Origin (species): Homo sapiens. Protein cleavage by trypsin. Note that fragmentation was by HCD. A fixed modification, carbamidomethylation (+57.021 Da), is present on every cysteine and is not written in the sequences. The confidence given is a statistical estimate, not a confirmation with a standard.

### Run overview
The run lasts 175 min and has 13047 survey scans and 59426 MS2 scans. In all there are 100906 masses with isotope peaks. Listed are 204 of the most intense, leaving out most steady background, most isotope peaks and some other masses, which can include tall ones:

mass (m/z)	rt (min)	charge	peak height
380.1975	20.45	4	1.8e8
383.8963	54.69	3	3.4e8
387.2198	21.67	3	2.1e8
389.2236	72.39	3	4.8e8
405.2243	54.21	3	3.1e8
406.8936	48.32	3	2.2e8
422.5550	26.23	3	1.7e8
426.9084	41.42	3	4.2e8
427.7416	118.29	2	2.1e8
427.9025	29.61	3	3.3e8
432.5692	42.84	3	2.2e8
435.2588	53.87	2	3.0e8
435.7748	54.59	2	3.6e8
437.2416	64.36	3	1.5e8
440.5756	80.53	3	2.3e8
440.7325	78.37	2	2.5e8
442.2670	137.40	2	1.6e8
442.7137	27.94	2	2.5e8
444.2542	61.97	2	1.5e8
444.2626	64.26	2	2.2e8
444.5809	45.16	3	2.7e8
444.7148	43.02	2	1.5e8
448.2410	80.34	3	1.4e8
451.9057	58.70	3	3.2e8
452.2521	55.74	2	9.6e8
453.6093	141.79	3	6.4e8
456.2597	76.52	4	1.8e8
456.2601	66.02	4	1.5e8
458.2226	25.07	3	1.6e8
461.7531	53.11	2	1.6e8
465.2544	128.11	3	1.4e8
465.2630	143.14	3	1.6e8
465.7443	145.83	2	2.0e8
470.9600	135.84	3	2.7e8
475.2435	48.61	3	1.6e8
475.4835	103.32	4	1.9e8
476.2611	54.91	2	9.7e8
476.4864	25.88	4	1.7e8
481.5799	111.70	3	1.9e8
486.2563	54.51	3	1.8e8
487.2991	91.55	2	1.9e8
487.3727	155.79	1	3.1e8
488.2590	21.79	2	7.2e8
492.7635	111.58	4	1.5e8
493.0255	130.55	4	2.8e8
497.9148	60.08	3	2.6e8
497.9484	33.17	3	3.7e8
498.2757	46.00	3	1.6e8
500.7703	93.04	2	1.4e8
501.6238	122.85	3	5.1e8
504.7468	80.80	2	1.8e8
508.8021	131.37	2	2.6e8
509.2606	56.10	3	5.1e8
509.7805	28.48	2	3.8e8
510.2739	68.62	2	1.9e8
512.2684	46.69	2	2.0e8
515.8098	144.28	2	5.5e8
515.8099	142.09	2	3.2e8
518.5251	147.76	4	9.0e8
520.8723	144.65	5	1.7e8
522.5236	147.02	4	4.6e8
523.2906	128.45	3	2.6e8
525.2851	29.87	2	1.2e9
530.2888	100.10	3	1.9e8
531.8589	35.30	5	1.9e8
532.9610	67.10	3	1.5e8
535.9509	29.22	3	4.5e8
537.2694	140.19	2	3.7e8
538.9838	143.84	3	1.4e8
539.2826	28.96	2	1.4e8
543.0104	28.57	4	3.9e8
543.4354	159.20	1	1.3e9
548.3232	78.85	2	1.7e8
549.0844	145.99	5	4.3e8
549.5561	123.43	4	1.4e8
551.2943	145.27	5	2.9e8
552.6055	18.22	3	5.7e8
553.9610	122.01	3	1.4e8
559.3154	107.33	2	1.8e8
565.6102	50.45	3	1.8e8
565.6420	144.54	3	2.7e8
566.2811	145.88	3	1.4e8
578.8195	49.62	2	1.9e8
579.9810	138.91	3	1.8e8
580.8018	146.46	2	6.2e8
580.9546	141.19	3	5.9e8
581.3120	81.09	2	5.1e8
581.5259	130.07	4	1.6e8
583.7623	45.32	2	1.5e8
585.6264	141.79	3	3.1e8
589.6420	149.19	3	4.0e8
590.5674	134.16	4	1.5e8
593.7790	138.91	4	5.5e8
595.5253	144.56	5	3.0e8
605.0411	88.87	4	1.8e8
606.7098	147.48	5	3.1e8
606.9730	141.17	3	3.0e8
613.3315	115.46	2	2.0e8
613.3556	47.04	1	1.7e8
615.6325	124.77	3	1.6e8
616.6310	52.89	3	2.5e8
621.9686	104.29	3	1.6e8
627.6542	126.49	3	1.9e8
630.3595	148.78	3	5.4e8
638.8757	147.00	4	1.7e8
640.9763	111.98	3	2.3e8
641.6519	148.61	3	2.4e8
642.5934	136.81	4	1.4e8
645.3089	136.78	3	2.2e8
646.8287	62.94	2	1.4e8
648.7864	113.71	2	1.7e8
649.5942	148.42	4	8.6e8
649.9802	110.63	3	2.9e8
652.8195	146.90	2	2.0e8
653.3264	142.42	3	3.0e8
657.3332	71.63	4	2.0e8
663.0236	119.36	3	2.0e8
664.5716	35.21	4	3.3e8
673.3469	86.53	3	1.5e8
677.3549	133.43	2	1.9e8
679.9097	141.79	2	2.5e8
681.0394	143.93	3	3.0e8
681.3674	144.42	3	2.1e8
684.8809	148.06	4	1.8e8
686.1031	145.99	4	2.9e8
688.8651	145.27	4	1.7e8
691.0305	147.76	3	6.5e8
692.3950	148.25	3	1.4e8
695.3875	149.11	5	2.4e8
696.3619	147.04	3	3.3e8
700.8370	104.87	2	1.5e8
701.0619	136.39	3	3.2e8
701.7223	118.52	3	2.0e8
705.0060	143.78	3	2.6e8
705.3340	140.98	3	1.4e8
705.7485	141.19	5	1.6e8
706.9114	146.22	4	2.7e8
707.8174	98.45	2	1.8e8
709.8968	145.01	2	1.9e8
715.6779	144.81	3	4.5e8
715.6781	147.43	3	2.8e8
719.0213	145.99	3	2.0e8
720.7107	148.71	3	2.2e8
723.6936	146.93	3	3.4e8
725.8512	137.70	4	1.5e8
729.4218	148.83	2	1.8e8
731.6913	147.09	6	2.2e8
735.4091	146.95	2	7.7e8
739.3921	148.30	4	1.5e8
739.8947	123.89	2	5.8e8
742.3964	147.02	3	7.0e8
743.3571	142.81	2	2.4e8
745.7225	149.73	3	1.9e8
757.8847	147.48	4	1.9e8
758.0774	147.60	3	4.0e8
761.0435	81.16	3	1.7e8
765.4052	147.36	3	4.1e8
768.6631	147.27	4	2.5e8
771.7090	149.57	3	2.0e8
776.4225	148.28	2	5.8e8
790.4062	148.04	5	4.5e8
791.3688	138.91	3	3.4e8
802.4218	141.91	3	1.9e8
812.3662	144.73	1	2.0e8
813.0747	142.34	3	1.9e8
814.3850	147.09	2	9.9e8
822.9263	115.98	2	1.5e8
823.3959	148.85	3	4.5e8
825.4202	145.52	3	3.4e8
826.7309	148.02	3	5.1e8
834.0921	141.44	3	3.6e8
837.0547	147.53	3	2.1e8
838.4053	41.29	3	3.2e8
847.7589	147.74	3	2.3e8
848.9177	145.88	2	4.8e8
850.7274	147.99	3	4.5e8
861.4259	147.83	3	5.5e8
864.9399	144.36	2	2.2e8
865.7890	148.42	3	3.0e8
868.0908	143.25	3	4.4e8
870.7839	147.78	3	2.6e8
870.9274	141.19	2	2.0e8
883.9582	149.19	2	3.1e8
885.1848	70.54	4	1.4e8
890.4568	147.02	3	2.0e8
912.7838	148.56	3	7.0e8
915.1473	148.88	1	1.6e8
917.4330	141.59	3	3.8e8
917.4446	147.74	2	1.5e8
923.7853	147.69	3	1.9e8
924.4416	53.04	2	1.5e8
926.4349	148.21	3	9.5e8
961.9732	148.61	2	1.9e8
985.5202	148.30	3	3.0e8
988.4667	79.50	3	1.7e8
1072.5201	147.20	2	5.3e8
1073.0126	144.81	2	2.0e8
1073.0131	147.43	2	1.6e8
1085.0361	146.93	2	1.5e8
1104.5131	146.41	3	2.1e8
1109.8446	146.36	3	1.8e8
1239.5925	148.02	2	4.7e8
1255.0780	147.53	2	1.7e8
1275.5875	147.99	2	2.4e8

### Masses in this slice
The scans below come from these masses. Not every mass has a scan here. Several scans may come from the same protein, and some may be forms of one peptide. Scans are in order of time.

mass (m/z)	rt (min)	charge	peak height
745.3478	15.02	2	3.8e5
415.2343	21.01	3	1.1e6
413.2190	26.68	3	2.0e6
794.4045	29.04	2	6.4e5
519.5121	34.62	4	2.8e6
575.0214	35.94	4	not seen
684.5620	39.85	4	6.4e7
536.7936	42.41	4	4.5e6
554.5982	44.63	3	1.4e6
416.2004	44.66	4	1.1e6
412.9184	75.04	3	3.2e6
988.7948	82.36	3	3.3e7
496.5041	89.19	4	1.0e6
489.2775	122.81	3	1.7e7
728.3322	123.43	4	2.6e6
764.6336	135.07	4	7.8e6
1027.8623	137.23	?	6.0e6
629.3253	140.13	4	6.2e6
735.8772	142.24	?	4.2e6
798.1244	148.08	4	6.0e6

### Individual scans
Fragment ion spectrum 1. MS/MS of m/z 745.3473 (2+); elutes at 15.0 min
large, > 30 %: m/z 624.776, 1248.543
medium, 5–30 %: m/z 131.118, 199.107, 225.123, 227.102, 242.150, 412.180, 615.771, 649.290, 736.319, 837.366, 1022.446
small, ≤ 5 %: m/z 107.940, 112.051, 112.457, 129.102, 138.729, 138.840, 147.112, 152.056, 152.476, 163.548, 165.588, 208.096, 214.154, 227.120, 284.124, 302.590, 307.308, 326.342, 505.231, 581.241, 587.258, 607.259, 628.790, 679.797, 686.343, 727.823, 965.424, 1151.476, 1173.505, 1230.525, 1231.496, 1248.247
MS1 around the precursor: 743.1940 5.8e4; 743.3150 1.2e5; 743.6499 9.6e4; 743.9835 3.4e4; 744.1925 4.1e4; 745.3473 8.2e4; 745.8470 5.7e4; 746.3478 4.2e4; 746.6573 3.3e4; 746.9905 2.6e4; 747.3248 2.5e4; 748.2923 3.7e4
Peaks accounted for: internal PE-CO at 199.11; a2 at 214.15; b2-NH3 at 225.12; internal PE at 227.10; b2 at 242.15; internal PEG at 284.12; internal QPEG at 412.18; y5 at 505.23; y13-H2O 2+ at 615.77; y13 2+ at 624.78; y7 at 649.29; y14-H2O 2+ at 679.80; y8 at 736.32; y9 at 837.37; y10 at 965.42; y11 at 1022.45; y12 at 1151.48; y13-H2O at 1230.53; y13-NH3 at 1231.50; y13 at 1248.54
Potential peptides: {"LQPEGQTSGSSRADG": 0.99}
Source protein: Liprin-alpha-3 (PPFIA3, O75145)

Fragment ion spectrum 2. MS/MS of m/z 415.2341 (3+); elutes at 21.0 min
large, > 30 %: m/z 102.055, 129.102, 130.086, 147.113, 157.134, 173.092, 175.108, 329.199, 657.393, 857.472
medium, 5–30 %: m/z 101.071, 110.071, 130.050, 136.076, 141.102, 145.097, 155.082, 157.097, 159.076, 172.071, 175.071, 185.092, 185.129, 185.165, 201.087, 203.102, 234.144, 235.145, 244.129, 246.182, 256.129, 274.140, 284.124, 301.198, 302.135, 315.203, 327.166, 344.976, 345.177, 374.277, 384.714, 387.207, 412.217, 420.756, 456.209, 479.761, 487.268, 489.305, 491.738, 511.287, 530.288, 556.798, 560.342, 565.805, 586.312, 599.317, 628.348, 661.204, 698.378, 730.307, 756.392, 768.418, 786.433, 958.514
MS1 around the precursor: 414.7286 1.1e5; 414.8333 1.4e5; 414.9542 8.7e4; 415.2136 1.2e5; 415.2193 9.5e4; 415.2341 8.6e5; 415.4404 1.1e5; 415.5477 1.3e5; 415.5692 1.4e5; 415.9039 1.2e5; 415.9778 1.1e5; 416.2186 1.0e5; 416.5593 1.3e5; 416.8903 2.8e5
Peaks accounted for: immonium E at 102.06; y1-H2O at 129.10; y1-NH3 at 130.09; internal AT-CO at 145.10; y1 at 147.11; internal AT-H2O at 155.08; a2 at 157.13; internal AT at 173.09; internal TT-CO at 175.11; internal TT-H2O at 185.09; b2 at 185.13; internal AE at 201.09; internal TT at 203.10; internal DK at 244.13; y2 at 246.18; internal ATT-H2O at 256.13; internal ATT at 274.14; internal PAD at 284.12; internal TAE at 302.14; y6 2+ at 329.20; internal ATTA at 345.18; y3 at 374.28; y7-H2O 2+ at 384.71; internal PADK at 412.22; y9 2+ at 479.76; y4 at 489.31; internal PADKV at 511.29; y10 2+ at 530.29; y11-H2O 2+ at 556.80; y5 at 560.34; y11 2+ at 565.81; y6 at 657.39; y7-H2O at 768.42; y7 at 786.43; y8 at 857.47; y9 at 958.51
Potential peptides: {"IATTAEPADKVK": 0.99}
Source protein: Dystonin (DST, Q03001)

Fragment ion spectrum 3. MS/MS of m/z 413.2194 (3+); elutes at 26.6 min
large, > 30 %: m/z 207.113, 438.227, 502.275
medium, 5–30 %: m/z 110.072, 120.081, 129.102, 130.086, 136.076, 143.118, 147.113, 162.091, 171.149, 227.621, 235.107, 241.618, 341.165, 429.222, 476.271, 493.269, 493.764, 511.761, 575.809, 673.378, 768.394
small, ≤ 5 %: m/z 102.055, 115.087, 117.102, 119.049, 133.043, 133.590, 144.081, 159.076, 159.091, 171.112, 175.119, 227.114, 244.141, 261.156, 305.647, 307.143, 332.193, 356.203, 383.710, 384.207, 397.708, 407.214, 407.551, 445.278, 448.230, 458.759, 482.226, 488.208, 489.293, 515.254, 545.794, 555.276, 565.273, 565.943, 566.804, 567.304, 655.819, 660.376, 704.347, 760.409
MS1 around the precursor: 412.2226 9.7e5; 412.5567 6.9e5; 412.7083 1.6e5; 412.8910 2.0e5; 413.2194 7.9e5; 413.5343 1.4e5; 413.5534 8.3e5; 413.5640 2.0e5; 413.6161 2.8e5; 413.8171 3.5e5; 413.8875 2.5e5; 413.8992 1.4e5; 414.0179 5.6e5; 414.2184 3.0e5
Peaks accounted for: immonium F at 120.08; y1-H2O at 129.10; y1-NH3 at 130.09; y1 at 147.11; immonium W at 159.09; a2 at 207.11; b2 at 235.11; internal SR at 244.14; y9 3+ at 384.21; precursor-H2O 3+ at 407.21; precursor-H2O 3+ isotope at 407.55; y7 2+ at 458.76; y3 at 489.29; y8-H2O 2+ at 493.27; y8-NH3 2+ at 493.76; y8 2+ at 502.28; b5 at 565.27; y9-H2O 2+ at 566.80; y9-H2O 2+ isotope at 567.30; y9 2+ at 575.81; y5 at 673.38; y6 at 760.41
Potential peptides: {"SFSRSPSWRK": 0.99}
Source protein: Liprin-alpha-3 (PPFIA3, O75145)

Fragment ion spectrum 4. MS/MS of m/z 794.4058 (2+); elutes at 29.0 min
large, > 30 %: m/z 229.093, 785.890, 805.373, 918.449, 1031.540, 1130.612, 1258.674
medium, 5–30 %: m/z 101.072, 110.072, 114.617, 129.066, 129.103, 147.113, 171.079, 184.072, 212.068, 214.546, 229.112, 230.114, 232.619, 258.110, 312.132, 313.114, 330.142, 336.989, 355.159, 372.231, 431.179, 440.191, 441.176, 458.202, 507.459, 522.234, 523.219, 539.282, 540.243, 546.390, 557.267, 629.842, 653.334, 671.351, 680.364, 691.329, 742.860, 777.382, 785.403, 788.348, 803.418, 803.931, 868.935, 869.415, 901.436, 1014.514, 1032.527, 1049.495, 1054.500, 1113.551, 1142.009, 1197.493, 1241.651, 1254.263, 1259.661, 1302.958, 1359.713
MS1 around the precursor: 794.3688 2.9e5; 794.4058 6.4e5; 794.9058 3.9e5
Peaks accounted for: immonium Q at 101.07; y1-H2O at 129.10; y1 at 147.11; b2-NH3 at 212.07; b2 at 229.09; internal TQ at 230.11; b3-H2O at 312.13; b3-NH3 at 313.11; b3 at 330.14; internal NCR at 431.18; b4-H2O at 440.19; b4-NH3 at 441.18; b4 at 458.20; b5-NH3 at 540.24; b5 at 557.27; y10 2+ at 629.84; b6-NH3 at 653.33; y11-H2O 2+ at 671.35; y11 2+ at 680.36; y5 at 691.33; precursor-H2O 2+ at 785.40; precursor-NH3 2+ at 785.89; y6-NH3 at 788.35; y6 at 805.37; y7-NH3 at 901.44; y7 at 918.45; y8-NH3 at 1014.51; y8 at 1031.54; y9 at 1130.61; y10-NH3 at 1241.65; y10 at 1258.67; y11 at 1359.71
Potential peptides: {"NNTQVLINCRNNK": 0.99}
Source protein: Small nuclear ribonucleoprotein Sm D2 (SNRPD2, P62316)

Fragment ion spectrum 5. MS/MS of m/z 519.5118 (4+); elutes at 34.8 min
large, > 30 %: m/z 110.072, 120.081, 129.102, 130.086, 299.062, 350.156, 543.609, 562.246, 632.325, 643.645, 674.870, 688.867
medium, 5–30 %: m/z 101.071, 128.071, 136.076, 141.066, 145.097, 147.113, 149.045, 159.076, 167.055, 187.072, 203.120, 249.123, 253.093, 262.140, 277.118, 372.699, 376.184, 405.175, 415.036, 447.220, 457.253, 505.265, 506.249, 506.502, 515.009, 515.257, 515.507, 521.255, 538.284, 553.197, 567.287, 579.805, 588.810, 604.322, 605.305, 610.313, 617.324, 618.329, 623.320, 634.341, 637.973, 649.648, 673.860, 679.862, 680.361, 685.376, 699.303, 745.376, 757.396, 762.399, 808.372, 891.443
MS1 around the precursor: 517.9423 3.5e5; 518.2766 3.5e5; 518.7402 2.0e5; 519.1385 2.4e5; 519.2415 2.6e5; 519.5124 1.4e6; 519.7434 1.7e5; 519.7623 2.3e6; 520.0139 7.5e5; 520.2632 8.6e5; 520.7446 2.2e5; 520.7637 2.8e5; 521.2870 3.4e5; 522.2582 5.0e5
Peaks accounted for: immonium Q at 101.07; immonium H at 110.07; y1-H2O at 129.10; y1-NH3 at 130.09; immonium Y at 136.08; internal SA-H2O at 141.07; y1 at 147.11; internal SA at 159.08; internal DA at 187.07; internal HD at 253.09; y2 at 262.14; y6 2+ at 350.16; y3 at 376.18; y4 at 447.22; b13 3+ at 505.27; precursor-H2O 4+ at 515.01; precursor-NH3 4+ at 515.26; precursor-NH3 4+ isotope at 515.51; b9 2+ at 538.28; b14 3+ at 543.61; y5 at 562.25; b15 3+ at 567.29; b10-H2O 2+ at 579.81; b10 2+ at 588.81; b16 3+ at 605.31; b11-H2O 2+ at 623.32; b11 2+ at 632.33; b17 3+ at 643.65; b12-H2O 2+ at 679.86; b12-NH3 2+ at 680.36; b12 2+ at 688.87; y6 at 699.30; b13 2+ at 757.40
Potential peptides: {"RYLSAQREATSLHDANDK": 0.99}
Source protein: Liprin-alpha-3 (PPFIA3, O75145)

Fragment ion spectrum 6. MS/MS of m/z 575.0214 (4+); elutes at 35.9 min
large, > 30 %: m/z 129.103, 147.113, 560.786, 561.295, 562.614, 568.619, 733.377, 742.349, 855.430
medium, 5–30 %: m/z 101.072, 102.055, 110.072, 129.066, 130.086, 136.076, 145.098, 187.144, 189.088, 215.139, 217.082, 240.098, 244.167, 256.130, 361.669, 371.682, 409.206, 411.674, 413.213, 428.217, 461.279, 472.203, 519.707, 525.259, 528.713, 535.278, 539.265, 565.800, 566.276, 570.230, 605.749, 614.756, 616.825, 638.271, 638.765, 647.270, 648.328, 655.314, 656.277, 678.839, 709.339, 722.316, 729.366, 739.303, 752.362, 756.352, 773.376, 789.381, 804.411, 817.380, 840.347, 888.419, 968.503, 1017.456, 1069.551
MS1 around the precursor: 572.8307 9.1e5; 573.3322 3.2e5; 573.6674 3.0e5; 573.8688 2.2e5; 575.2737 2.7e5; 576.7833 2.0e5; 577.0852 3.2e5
Peaks accounted for: immonium Q at 101.07; immonium E at 102.06; immonium H at 110.07; y1-H2O at 129.10; y1-NH3 at 130.09; y1 at 147.11; internal TI-CO at 187.14; internal TD-CO at 189.09; internal TI at 215.14; internal TD at 217.08; y6 2+ at 371.68; b8-H2O 2+ at 411.67; y3 at 413.21; y7 2+ at 428.22; b10-H2O 2+ at 519.71; b10 2+ at 528.71; y9 2+ at 535.28; y15 3+ at 539.27; b11-H2O 2+ at 570.23; b12-H2O 2+ at 605.75; b12 2+ at 614.76; y5 at 655.31; b13-H2O 2+ at 656.28; y12 2+ at 678.84; y13 2+ at 729.37; b7 at 739.30; y6 at 742.35; b8 at 840.35; y7 at 855.43; y8 at 968.50; y9 at 1069.55
Potential peptides: {"KHDEDGGTTDTATILSNQHEK": 0.99}
Source protein: E3 ubiquitin-protein ligase PDZRN3 (PDZRN3, Q9UPQ7)

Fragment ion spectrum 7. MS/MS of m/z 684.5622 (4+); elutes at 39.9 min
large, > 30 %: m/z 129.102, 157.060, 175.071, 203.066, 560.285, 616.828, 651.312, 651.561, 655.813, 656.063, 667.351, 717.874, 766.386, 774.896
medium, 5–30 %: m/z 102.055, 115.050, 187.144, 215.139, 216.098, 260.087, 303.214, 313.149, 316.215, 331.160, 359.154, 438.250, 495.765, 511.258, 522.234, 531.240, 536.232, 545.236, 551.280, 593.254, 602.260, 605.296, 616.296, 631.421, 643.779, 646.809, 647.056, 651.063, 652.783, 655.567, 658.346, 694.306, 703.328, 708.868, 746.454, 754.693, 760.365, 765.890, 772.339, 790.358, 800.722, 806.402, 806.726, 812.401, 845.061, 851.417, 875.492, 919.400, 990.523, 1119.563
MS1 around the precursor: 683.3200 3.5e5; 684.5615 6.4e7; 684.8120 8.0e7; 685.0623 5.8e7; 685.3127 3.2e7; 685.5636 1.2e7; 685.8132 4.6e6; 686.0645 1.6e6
Peaks accounted for: no ion series assigned
Potential peptides: unassigned

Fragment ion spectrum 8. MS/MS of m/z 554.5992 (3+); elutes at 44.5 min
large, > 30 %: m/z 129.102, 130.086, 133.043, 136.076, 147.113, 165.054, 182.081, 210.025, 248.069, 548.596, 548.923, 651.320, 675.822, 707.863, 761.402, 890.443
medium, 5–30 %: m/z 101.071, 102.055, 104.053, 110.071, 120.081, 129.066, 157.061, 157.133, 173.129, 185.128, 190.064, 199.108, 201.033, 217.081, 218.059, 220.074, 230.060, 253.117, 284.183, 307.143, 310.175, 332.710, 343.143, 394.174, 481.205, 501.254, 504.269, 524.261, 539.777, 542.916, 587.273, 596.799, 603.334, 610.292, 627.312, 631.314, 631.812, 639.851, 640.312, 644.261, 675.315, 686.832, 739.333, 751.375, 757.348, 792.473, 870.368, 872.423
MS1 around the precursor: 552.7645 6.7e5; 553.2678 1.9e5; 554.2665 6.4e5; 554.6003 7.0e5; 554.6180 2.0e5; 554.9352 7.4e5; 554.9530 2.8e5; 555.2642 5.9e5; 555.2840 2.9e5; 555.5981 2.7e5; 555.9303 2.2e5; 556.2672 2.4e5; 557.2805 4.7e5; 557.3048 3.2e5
Peaks accounted for: immonium E at 102.06; immonium M at 104.05; y1-H2O at 129.10; y1-NH3 at 130.09; a1 at 133.04; immonium Y at 136.08; y1 at 147.11; a2 at 220.07; b2-H2O at 230.06; b2 at 248.07; y2 at 307.14; b3-H2O at 343.14; y3 at 394.17; y4 at 481.21; b8-NH3 2+ at 501.25; precursor-H2O 3+ at 548.60; precursor-NH3 3+ at 548.92; y9 2+ at 587.27; y5 at 644.26; y10 2+ at 651.32; y11 2+ at 707.86; y6-H2O at 739.33; y12 2+ at 751.38; y6 at 757.35
Potential peptides: {"CSIKERMLYSSCK": 0.99}
Source protein: Twinfilin-2 (TWF2, Q6IBS0)

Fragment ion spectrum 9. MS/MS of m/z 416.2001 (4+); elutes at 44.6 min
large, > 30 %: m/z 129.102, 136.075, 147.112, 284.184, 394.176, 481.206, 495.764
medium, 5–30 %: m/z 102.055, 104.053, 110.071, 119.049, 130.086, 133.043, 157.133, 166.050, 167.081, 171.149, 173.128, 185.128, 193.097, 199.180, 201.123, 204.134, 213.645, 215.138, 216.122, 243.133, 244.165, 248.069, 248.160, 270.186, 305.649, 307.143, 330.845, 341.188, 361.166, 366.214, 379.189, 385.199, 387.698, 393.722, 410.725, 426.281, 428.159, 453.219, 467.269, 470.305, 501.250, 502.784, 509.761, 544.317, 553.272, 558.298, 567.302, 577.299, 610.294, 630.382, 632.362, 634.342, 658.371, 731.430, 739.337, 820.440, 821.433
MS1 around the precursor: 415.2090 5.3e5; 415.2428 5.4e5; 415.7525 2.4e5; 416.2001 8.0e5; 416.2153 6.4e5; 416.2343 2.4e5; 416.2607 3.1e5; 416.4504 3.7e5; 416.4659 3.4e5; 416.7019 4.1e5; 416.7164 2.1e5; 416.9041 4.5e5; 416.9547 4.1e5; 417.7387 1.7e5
Same neutral mass as scan 8, in a different charge state and at about the same time. Shared peaks include scan 8's b2, y1, y2, y3 and y4.
Peaks accounted for: immonium E at 102.06; immonium M at 104.05; y1-H2O at 129.10; y1-NH3 at 130.09; a1 at 133.04; immonium Y at 136.08; y1 at 147.11; b2 at 248.07; y2 at 307.14; b6-NH3 2+ at 379.19; b6 2+ at 387.70; y3 at 394.18; b7 2+ at 453.22; y4 at 481.21; y12 3+ at 501.25; b8 2+ at 509.76; y6-H2O at 739.34
Potential peptides: {"CSIKERMLYSSCK": 0.99}
Source protein: Twinfilin-2 (TWF2, Q6IBS0)

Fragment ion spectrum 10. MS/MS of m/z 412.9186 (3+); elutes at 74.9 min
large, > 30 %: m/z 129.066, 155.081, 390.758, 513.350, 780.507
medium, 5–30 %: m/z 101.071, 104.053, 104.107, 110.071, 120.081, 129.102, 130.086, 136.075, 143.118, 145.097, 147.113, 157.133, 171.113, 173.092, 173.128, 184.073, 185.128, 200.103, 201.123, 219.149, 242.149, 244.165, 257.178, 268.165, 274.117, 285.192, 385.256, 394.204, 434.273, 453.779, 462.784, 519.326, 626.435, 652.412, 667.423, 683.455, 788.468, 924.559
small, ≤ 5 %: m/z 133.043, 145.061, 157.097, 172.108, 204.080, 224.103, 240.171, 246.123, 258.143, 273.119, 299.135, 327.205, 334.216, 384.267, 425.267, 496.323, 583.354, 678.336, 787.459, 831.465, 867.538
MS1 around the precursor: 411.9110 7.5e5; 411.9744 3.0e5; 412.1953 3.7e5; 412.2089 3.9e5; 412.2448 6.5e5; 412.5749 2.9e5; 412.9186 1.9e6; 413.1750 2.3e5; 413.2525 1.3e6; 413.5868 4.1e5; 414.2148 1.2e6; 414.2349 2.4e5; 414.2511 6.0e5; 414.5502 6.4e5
Peaks accounted for: a2 at 101.07; b2 at 129.07; y1-H2O at 129.10; y1-NH3 at 130.09; internal LG-CO at 143.12; internal GS at 145.06; y1 at 147.11; internal PG at 155.08; internal AL-CO at 157.13; internal LG at 171.11; a3 at 172.11; internal AL at 185.13; b3 at 200.10; internal GAL at 242.15; y4 2+ at 257.18; internal LGS at 258.14; internal PGL at 268.17; internal GSPG at 299.14; y7 2+ at 390.76; y8-H2O 2+ at 425.27; y8 2+ at 434.27; y9-H2O 2+ at 453.78; y9 2+ at 462.78; y4-NH3 at 496.32; y4 at 513.35; y10 2+ at 519.33; y12 2+ at 583.35; y5 at 626.44; y6 at 683.46; y7 at 780.51; y8 at 867.54; y9 at 924.56
Potential peptides: {"AGALGSPGLPLRK": 0.99}
Source protein: Liprin-alpha-3 (PPFIA3, O75145)

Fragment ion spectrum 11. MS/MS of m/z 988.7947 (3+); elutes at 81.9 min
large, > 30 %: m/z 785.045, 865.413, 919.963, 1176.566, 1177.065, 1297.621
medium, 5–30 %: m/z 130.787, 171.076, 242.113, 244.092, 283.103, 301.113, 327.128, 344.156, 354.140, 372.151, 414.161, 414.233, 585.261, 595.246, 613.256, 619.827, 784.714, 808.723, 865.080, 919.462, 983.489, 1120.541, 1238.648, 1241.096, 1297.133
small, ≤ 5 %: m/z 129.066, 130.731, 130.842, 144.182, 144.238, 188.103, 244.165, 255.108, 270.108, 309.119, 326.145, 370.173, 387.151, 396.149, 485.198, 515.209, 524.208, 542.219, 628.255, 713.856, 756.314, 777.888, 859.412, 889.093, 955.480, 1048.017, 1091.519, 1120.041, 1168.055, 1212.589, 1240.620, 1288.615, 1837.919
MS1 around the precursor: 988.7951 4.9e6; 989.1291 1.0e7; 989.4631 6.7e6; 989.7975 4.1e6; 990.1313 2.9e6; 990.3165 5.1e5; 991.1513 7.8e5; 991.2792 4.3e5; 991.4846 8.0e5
Peaks accounted for: no ion series assigned
Potential peptides: unassigned

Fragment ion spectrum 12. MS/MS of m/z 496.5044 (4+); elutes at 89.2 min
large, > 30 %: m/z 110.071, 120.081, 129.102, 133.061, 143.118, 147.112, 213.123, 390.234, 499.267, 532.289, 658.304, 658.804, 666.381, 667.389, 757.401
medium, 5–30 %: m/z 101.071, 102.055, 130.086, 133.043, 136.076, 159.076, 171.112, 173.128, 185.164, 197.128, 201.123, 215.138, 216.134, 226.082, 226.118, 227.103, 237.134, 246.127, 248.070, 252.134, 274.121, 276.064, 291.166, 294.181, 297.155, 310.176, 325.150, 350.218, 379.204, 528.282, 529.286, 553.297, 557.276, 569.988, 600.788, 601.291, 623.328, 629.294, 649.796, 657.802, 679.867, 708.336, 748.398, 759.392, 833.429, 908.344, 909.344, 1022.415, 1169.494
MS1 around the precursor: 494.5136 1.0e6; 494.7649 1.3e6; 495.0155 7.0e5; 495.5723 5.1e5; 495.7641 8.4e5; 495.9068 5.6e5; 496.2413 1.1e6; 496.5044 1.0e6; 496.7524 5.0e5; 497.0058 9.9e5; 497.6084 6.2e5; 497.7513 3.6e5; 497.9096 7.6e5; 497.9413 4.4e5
Peaks accounted for: immonium E at 102.06; immonium H at 110.07; y1-H2O at 129.10; y1-NH3 at 130.09; immonium C(cam) at 133.04; y1 at 147.11; a2 at 248.07; b2 at 276.06; internal IVH at 350.22; y6 2+ at 379.20; y12 3+ at 499.27; y13 3+ at 532.29; y14 3+ at 569.99; y10 2+ at 623.33; y11 2+ at 679.87; y12 2+ at 748.40; y6 at 757.40
Potential peptides: {"DCIVHLCISKPERPMK": 0.90}
Source protein: cAMP-dependent protein kinase type I-beta regulatory subunit (PRKAR1B, P31321)

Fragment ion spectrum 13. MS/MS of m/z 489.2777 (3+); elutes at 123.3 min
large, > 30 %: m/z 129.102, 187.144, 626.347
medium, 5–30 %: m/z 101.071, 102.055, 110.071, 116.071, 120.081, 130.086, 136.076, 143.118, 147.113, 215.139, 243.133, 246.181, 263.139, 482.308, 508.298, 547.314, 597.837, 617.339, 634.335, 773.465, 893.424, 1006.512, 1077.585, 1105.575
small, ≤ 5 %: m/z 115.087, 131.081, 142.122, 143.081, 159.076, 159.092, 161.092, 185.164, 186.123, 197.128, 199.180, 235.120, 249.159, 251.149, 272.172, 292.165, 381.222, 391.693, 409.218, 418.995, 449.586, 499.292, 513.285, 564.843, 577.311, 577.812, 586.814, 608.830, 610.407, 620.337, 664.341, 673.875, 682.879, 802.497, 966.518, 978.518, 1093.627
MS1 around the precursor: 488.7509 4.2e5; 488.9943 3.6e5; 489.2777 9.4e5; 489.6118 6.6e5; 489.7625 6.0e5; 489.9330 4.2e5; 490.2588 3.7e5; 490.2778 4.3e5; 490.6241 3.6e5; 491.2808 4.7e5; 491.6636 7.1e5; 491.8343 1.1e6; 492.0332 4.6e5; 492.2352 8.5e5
Peaks accounted for: immonium F at 120.08; y1-H2O at 129.10; y1-NH3 at 130.09; internal GT-CO at 131.08; y1 at 147.11; internal GT at 159.08; a2 at 187.14; b2-H2O at 197.13; b2 at 215.14; y2 at 246.18; y10 2+ at 547.31; y11 2+ at 597.84; y12-H2O 2+ at 617.34; y12 2+ at 626.35; y7 at 802.50; y10 at 1093.63
Potential peptides: {"TLGTGSFGRVMLVK": 0.99}
Source protein: cAMP-dependent protein kinase catalytic subunit beta (PRKACB, P22694) (or a close relative)

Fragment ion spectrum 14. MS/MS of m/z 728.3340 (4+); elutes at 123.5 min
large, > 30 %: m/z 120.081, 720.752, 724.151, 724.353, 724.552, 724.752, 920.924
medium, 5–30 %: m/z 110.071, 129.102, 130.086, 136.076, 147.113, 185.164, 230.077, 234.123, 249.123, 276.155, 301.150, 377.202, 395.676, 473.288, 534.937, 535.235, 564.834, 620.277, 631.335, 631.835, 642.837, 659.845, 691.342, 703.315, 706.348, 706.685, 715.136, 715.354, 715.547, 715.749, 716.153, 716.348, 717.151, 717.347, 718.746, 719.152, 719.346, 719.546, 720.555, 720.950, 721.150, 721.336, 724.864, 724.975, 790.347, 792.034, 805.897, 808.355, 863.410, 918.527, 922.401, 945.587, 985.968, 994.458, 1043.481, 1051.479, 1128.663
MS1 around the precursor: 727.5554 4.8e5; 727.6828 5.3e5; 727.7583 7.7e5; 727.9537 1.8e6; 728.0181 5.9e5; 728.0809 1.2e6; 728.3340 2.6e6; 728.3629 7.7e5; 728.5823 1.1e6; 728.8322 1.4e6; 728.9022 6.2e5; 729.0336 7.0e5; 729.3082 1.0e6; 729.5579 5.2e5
Peaks accounted for: immonium F at 120.08; y1-H2O at 129.10; y1-NH3 at 130.09; immonium Y at 136.08; y1 at 147.11; y2 at 276.16; y3 at 377.20; b8-H2O 2+ at 395.68; y8 2+ at 473.29; b10 2+ at 535.24; b6 at 620.28; y11 2+ at 659.85; b7-H2O at 703.32; y12-H2O 2+ at 715.35; b8-H2O at 790.35; y13 2+ at 805.90; b8 at 808.36; y14 2+ at 863.41; y15 2+ at 920.92; b9 at 922.40; y16 2+ at 994.46; y17 2+ at 1051.48
Potential peptides: {"FRGSGDTSNFDDYEEEDIRVSITEK isolated at M+1": 0.99}
Source protein: cAMP-dependent protein kinase catalytic subunit beta (PRKACB, P22694)

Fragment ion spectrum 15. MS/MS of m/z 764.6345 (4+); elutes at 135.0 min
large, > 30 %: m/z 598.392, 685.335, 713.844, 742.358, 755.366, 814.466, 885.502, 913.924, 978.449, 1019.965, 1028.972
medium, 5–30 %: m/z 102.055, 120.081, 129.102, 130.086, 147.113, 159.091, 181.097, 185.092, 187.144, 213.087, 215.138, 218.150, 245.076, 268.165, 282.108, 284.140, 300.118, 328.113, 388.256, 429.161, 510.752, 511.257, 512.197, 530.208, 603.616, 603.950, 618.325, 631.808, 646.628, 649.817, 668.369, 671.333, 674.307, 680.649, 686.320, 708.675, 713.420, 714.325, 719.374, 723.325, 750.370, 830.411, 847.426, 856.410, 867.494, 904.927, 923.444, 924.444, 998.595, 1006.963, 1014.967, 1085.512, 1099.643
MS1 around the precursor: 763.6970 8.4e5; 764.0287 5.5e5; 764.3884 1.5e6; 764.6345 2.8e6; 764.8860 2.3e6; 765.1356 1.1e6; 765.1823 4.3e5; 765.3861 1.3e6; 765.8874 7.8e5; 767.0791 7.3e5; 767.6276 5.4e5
Peaks accounted for: immonium E at 102.06; y1-H2O at 129.10; y1-NH3 at 130.09; y1 at 147.11; internal PS at 185.09; internal TL-CO at 187.14; internal DP at 213.09; internal TL at 215.14; y2 at 218.15; internal DE at 245.08; internal PLG at 268.17; internal PSD-H2O at 282.11; internal PSD at 300.12; y4 at 388.26; internal PSDE at 429.16; internal PSDET at 530.21; y6 at 598.39; b13 2+ at 649.82; b14 2+ at 685.34; b21 3+ at 686.32; y7 at 713.42; b15 2+ at 713.84; b16-H2O 2+ at 755.37; y8 at 814.47; b18 2+ at 856.41; y9-H2O at 867.49; y9 at 885.50; b19-H2O 2+ at 904.93; b19 2+ at 913.92; b9 at 924.44; b20 2+ at 978.45; y10 at 998.60; b21-H2O 2+ at 1019.97; b21 2+ at 1028.97; b22 2+ at 1085.51; y11 at 1099.64
Potential peptides: {"GRMGPPGRDSSSLAGTPSDETLATDPLGLAK isolated at M+1": 0.99}
Source protein: Liprin-alpha-3 (PPFIA3, O75145)

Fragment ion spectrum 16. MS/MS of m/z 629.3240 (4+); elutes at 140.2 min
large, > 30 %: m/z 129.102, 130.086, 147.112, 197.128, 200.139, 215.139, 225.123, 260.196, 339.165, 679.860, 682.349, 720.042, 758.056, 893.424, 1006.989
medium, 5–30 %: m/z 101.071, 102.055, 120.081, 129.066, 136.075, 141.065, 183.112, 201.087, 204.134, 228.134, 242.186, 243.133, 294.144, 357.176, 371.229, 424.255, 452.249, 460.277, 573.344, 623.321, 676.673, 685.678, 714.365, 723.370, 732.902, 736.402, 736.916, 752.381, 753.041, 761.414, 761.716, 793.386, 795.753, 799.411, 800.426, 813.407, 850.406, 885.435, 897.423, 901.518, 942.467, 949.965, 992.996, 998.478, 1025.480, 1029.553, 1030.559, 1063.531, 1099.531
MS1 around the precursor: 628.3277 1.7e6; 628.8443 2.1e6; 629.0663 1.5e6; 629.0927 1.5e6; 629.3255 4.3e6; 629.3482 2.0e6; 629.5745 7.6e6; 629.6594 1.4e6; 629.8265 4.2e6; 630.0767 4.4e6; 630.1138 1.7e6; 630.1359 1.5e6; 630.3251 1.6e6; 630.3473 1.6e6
Peaks accounted for: immonium Q at 101.07; a1 at 102.06; y1-H2O at 129.10; y1-NH3 at 130.09; y1 at 147.11; internal LN-CO at 200.14; internal AE at 201.09; a2 at 215.14; b2-H2O at 225.12; internal LN at 228.13; y2-H2O at 242.19; b2 at 243.13; y2 at 260.20; b3-H2O at 339.17; b3 at 357.18; y3-H2O at 371.23; b4-H2O at 452.25; y4 at 460.28; y10 2+ at 623.32; y11 2+ at 679.86; y16 3+ at 682.35; b16 3+ at 685.68; y17 3+ at 720.04; y12 2+ at 736.40; y18 3+ at 758.06; y19 3+ at 795.75; y13 2+ at 800.43; b7-H2O at 897.42; y8-H2O at 942.47; b8-H2O at 1025.48; b17 2+ at 1063.53
Potential peptides: {"ELNLCREQLLEREEEIAELK": 0.99}
Source protein: Liprin-alpha-3 (PPFIA3, O75145)

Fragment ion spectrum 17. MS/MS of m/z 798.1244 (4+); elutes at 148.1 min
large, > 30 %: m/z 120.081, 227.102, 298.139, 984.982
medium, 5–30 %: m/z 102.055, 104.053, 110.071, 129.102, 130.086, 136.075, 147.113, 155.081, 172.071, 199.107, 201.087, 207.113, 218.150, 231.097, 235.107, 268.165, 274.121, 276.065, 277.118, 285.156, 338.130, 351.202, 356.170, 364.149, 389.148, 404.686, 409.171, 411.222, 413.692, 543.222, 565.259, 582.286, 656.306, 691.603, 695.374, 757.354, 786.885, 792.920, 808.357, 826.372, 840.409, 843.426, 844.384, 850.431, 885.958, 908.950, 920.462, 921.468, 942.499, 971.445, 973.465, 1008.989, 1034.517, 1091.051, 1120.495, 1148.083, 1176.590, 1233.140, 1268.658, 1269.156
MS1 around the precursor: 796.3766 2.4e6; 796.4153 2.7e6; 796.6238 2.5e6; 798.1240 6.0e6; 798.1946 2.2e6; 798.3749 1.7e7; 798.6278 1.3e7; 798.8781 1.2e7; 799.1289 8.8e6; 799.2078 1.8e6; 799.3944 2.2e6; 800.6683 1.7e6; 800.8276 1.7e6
Peaks accounted for: immonium E at 102.06; immonium M at 104.05; immonium H at 110.07; immonium F at 120.08; y1-H2O at 129.10; y1-NH3 at 130.09; immonium Y at 136.08; y1 at 147.11; y3 2+ at 199.11; internal AMA at 274.12; b14 2+ at 786.89; y8 at 840.41; b15 2+ at 843.43; b16 2+ at 908.95; y9 at 971.45; b17 2+ at 973.47; b18 2+ at 1008.99
Potential peptides: {"LFEELVRASSHSTDLMEAMAMGSVEASYK": 0.90}
Source protein: Isoform M1 of Pyruvate kinase PKM (PKM, P14618-2)

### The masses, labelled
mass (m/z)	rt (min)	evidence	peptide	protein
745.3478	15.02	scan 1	LQPEGQTSGSSRADG	PPFIA3
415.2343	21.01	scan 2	IATTAEPADKVK	DST
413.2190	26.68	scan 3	SFSRSPSWRK	PPFIA3
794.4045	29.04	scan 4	NNTQVLINCRNNK	SNRPD2
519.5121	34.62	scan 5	RYLSAQREATSLHDANDK	PPFIA3
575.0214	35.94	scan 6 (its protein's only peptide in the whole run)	KHDEDGGTTDTATILSNQHEK	PDZRN3 (rests on one peptide)
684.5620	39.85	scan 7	unknown	-
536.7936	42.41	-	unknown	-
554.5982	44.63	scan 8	CSIKERMLYSSCK	TWF2
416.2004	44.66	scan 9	CSIKERMLYSSCK	TWF2
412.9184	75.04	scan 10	AGALGSPGLPLRK	PPFIA3
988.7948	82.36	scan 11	unknown	-
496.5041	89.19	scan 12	DCIVHLCISKPERPMK	PRKAR1B
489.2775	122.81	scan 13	TLGTGSFGRVMLVK	PRKACB (or a close relative)
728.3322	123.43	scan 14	FRGSGDTSNFDDYEEEDIRVSITEK isolated at M+1	PRKACB
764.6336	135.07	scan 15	GRMGPPGRDSSSLAGTPSDETLATDPLGLAK isolated at M+1	PPFIA3
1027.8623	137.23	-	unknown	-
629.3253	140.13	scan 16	ELNLCREQLLEREEEIAELK	PPFIA3
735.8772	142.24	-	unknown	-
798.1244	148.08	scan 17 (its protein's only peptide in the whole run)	LFEELVRASSHSTDLMEAMAMGSVEASYK	PKM (rests on one peptide)

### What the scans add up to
- Scans 1, 3, 5, 10, 15 and 16: 6 peptides of Liprin-alpha-3 (PPFIA3, O75145). These scans cover residues 88-107, 311-328, 777-807, 1123-1132 and 1159-1186 of its 1194 residues.
- Scans 13 and 14: 2 peptides of cAMP-dependent protein kinase catalytic subunit beta (PRKACB, P22694). These scans cover residues 49-62 and 319-343 of its 351 residues. 1 of the peptides could also come from a close relative.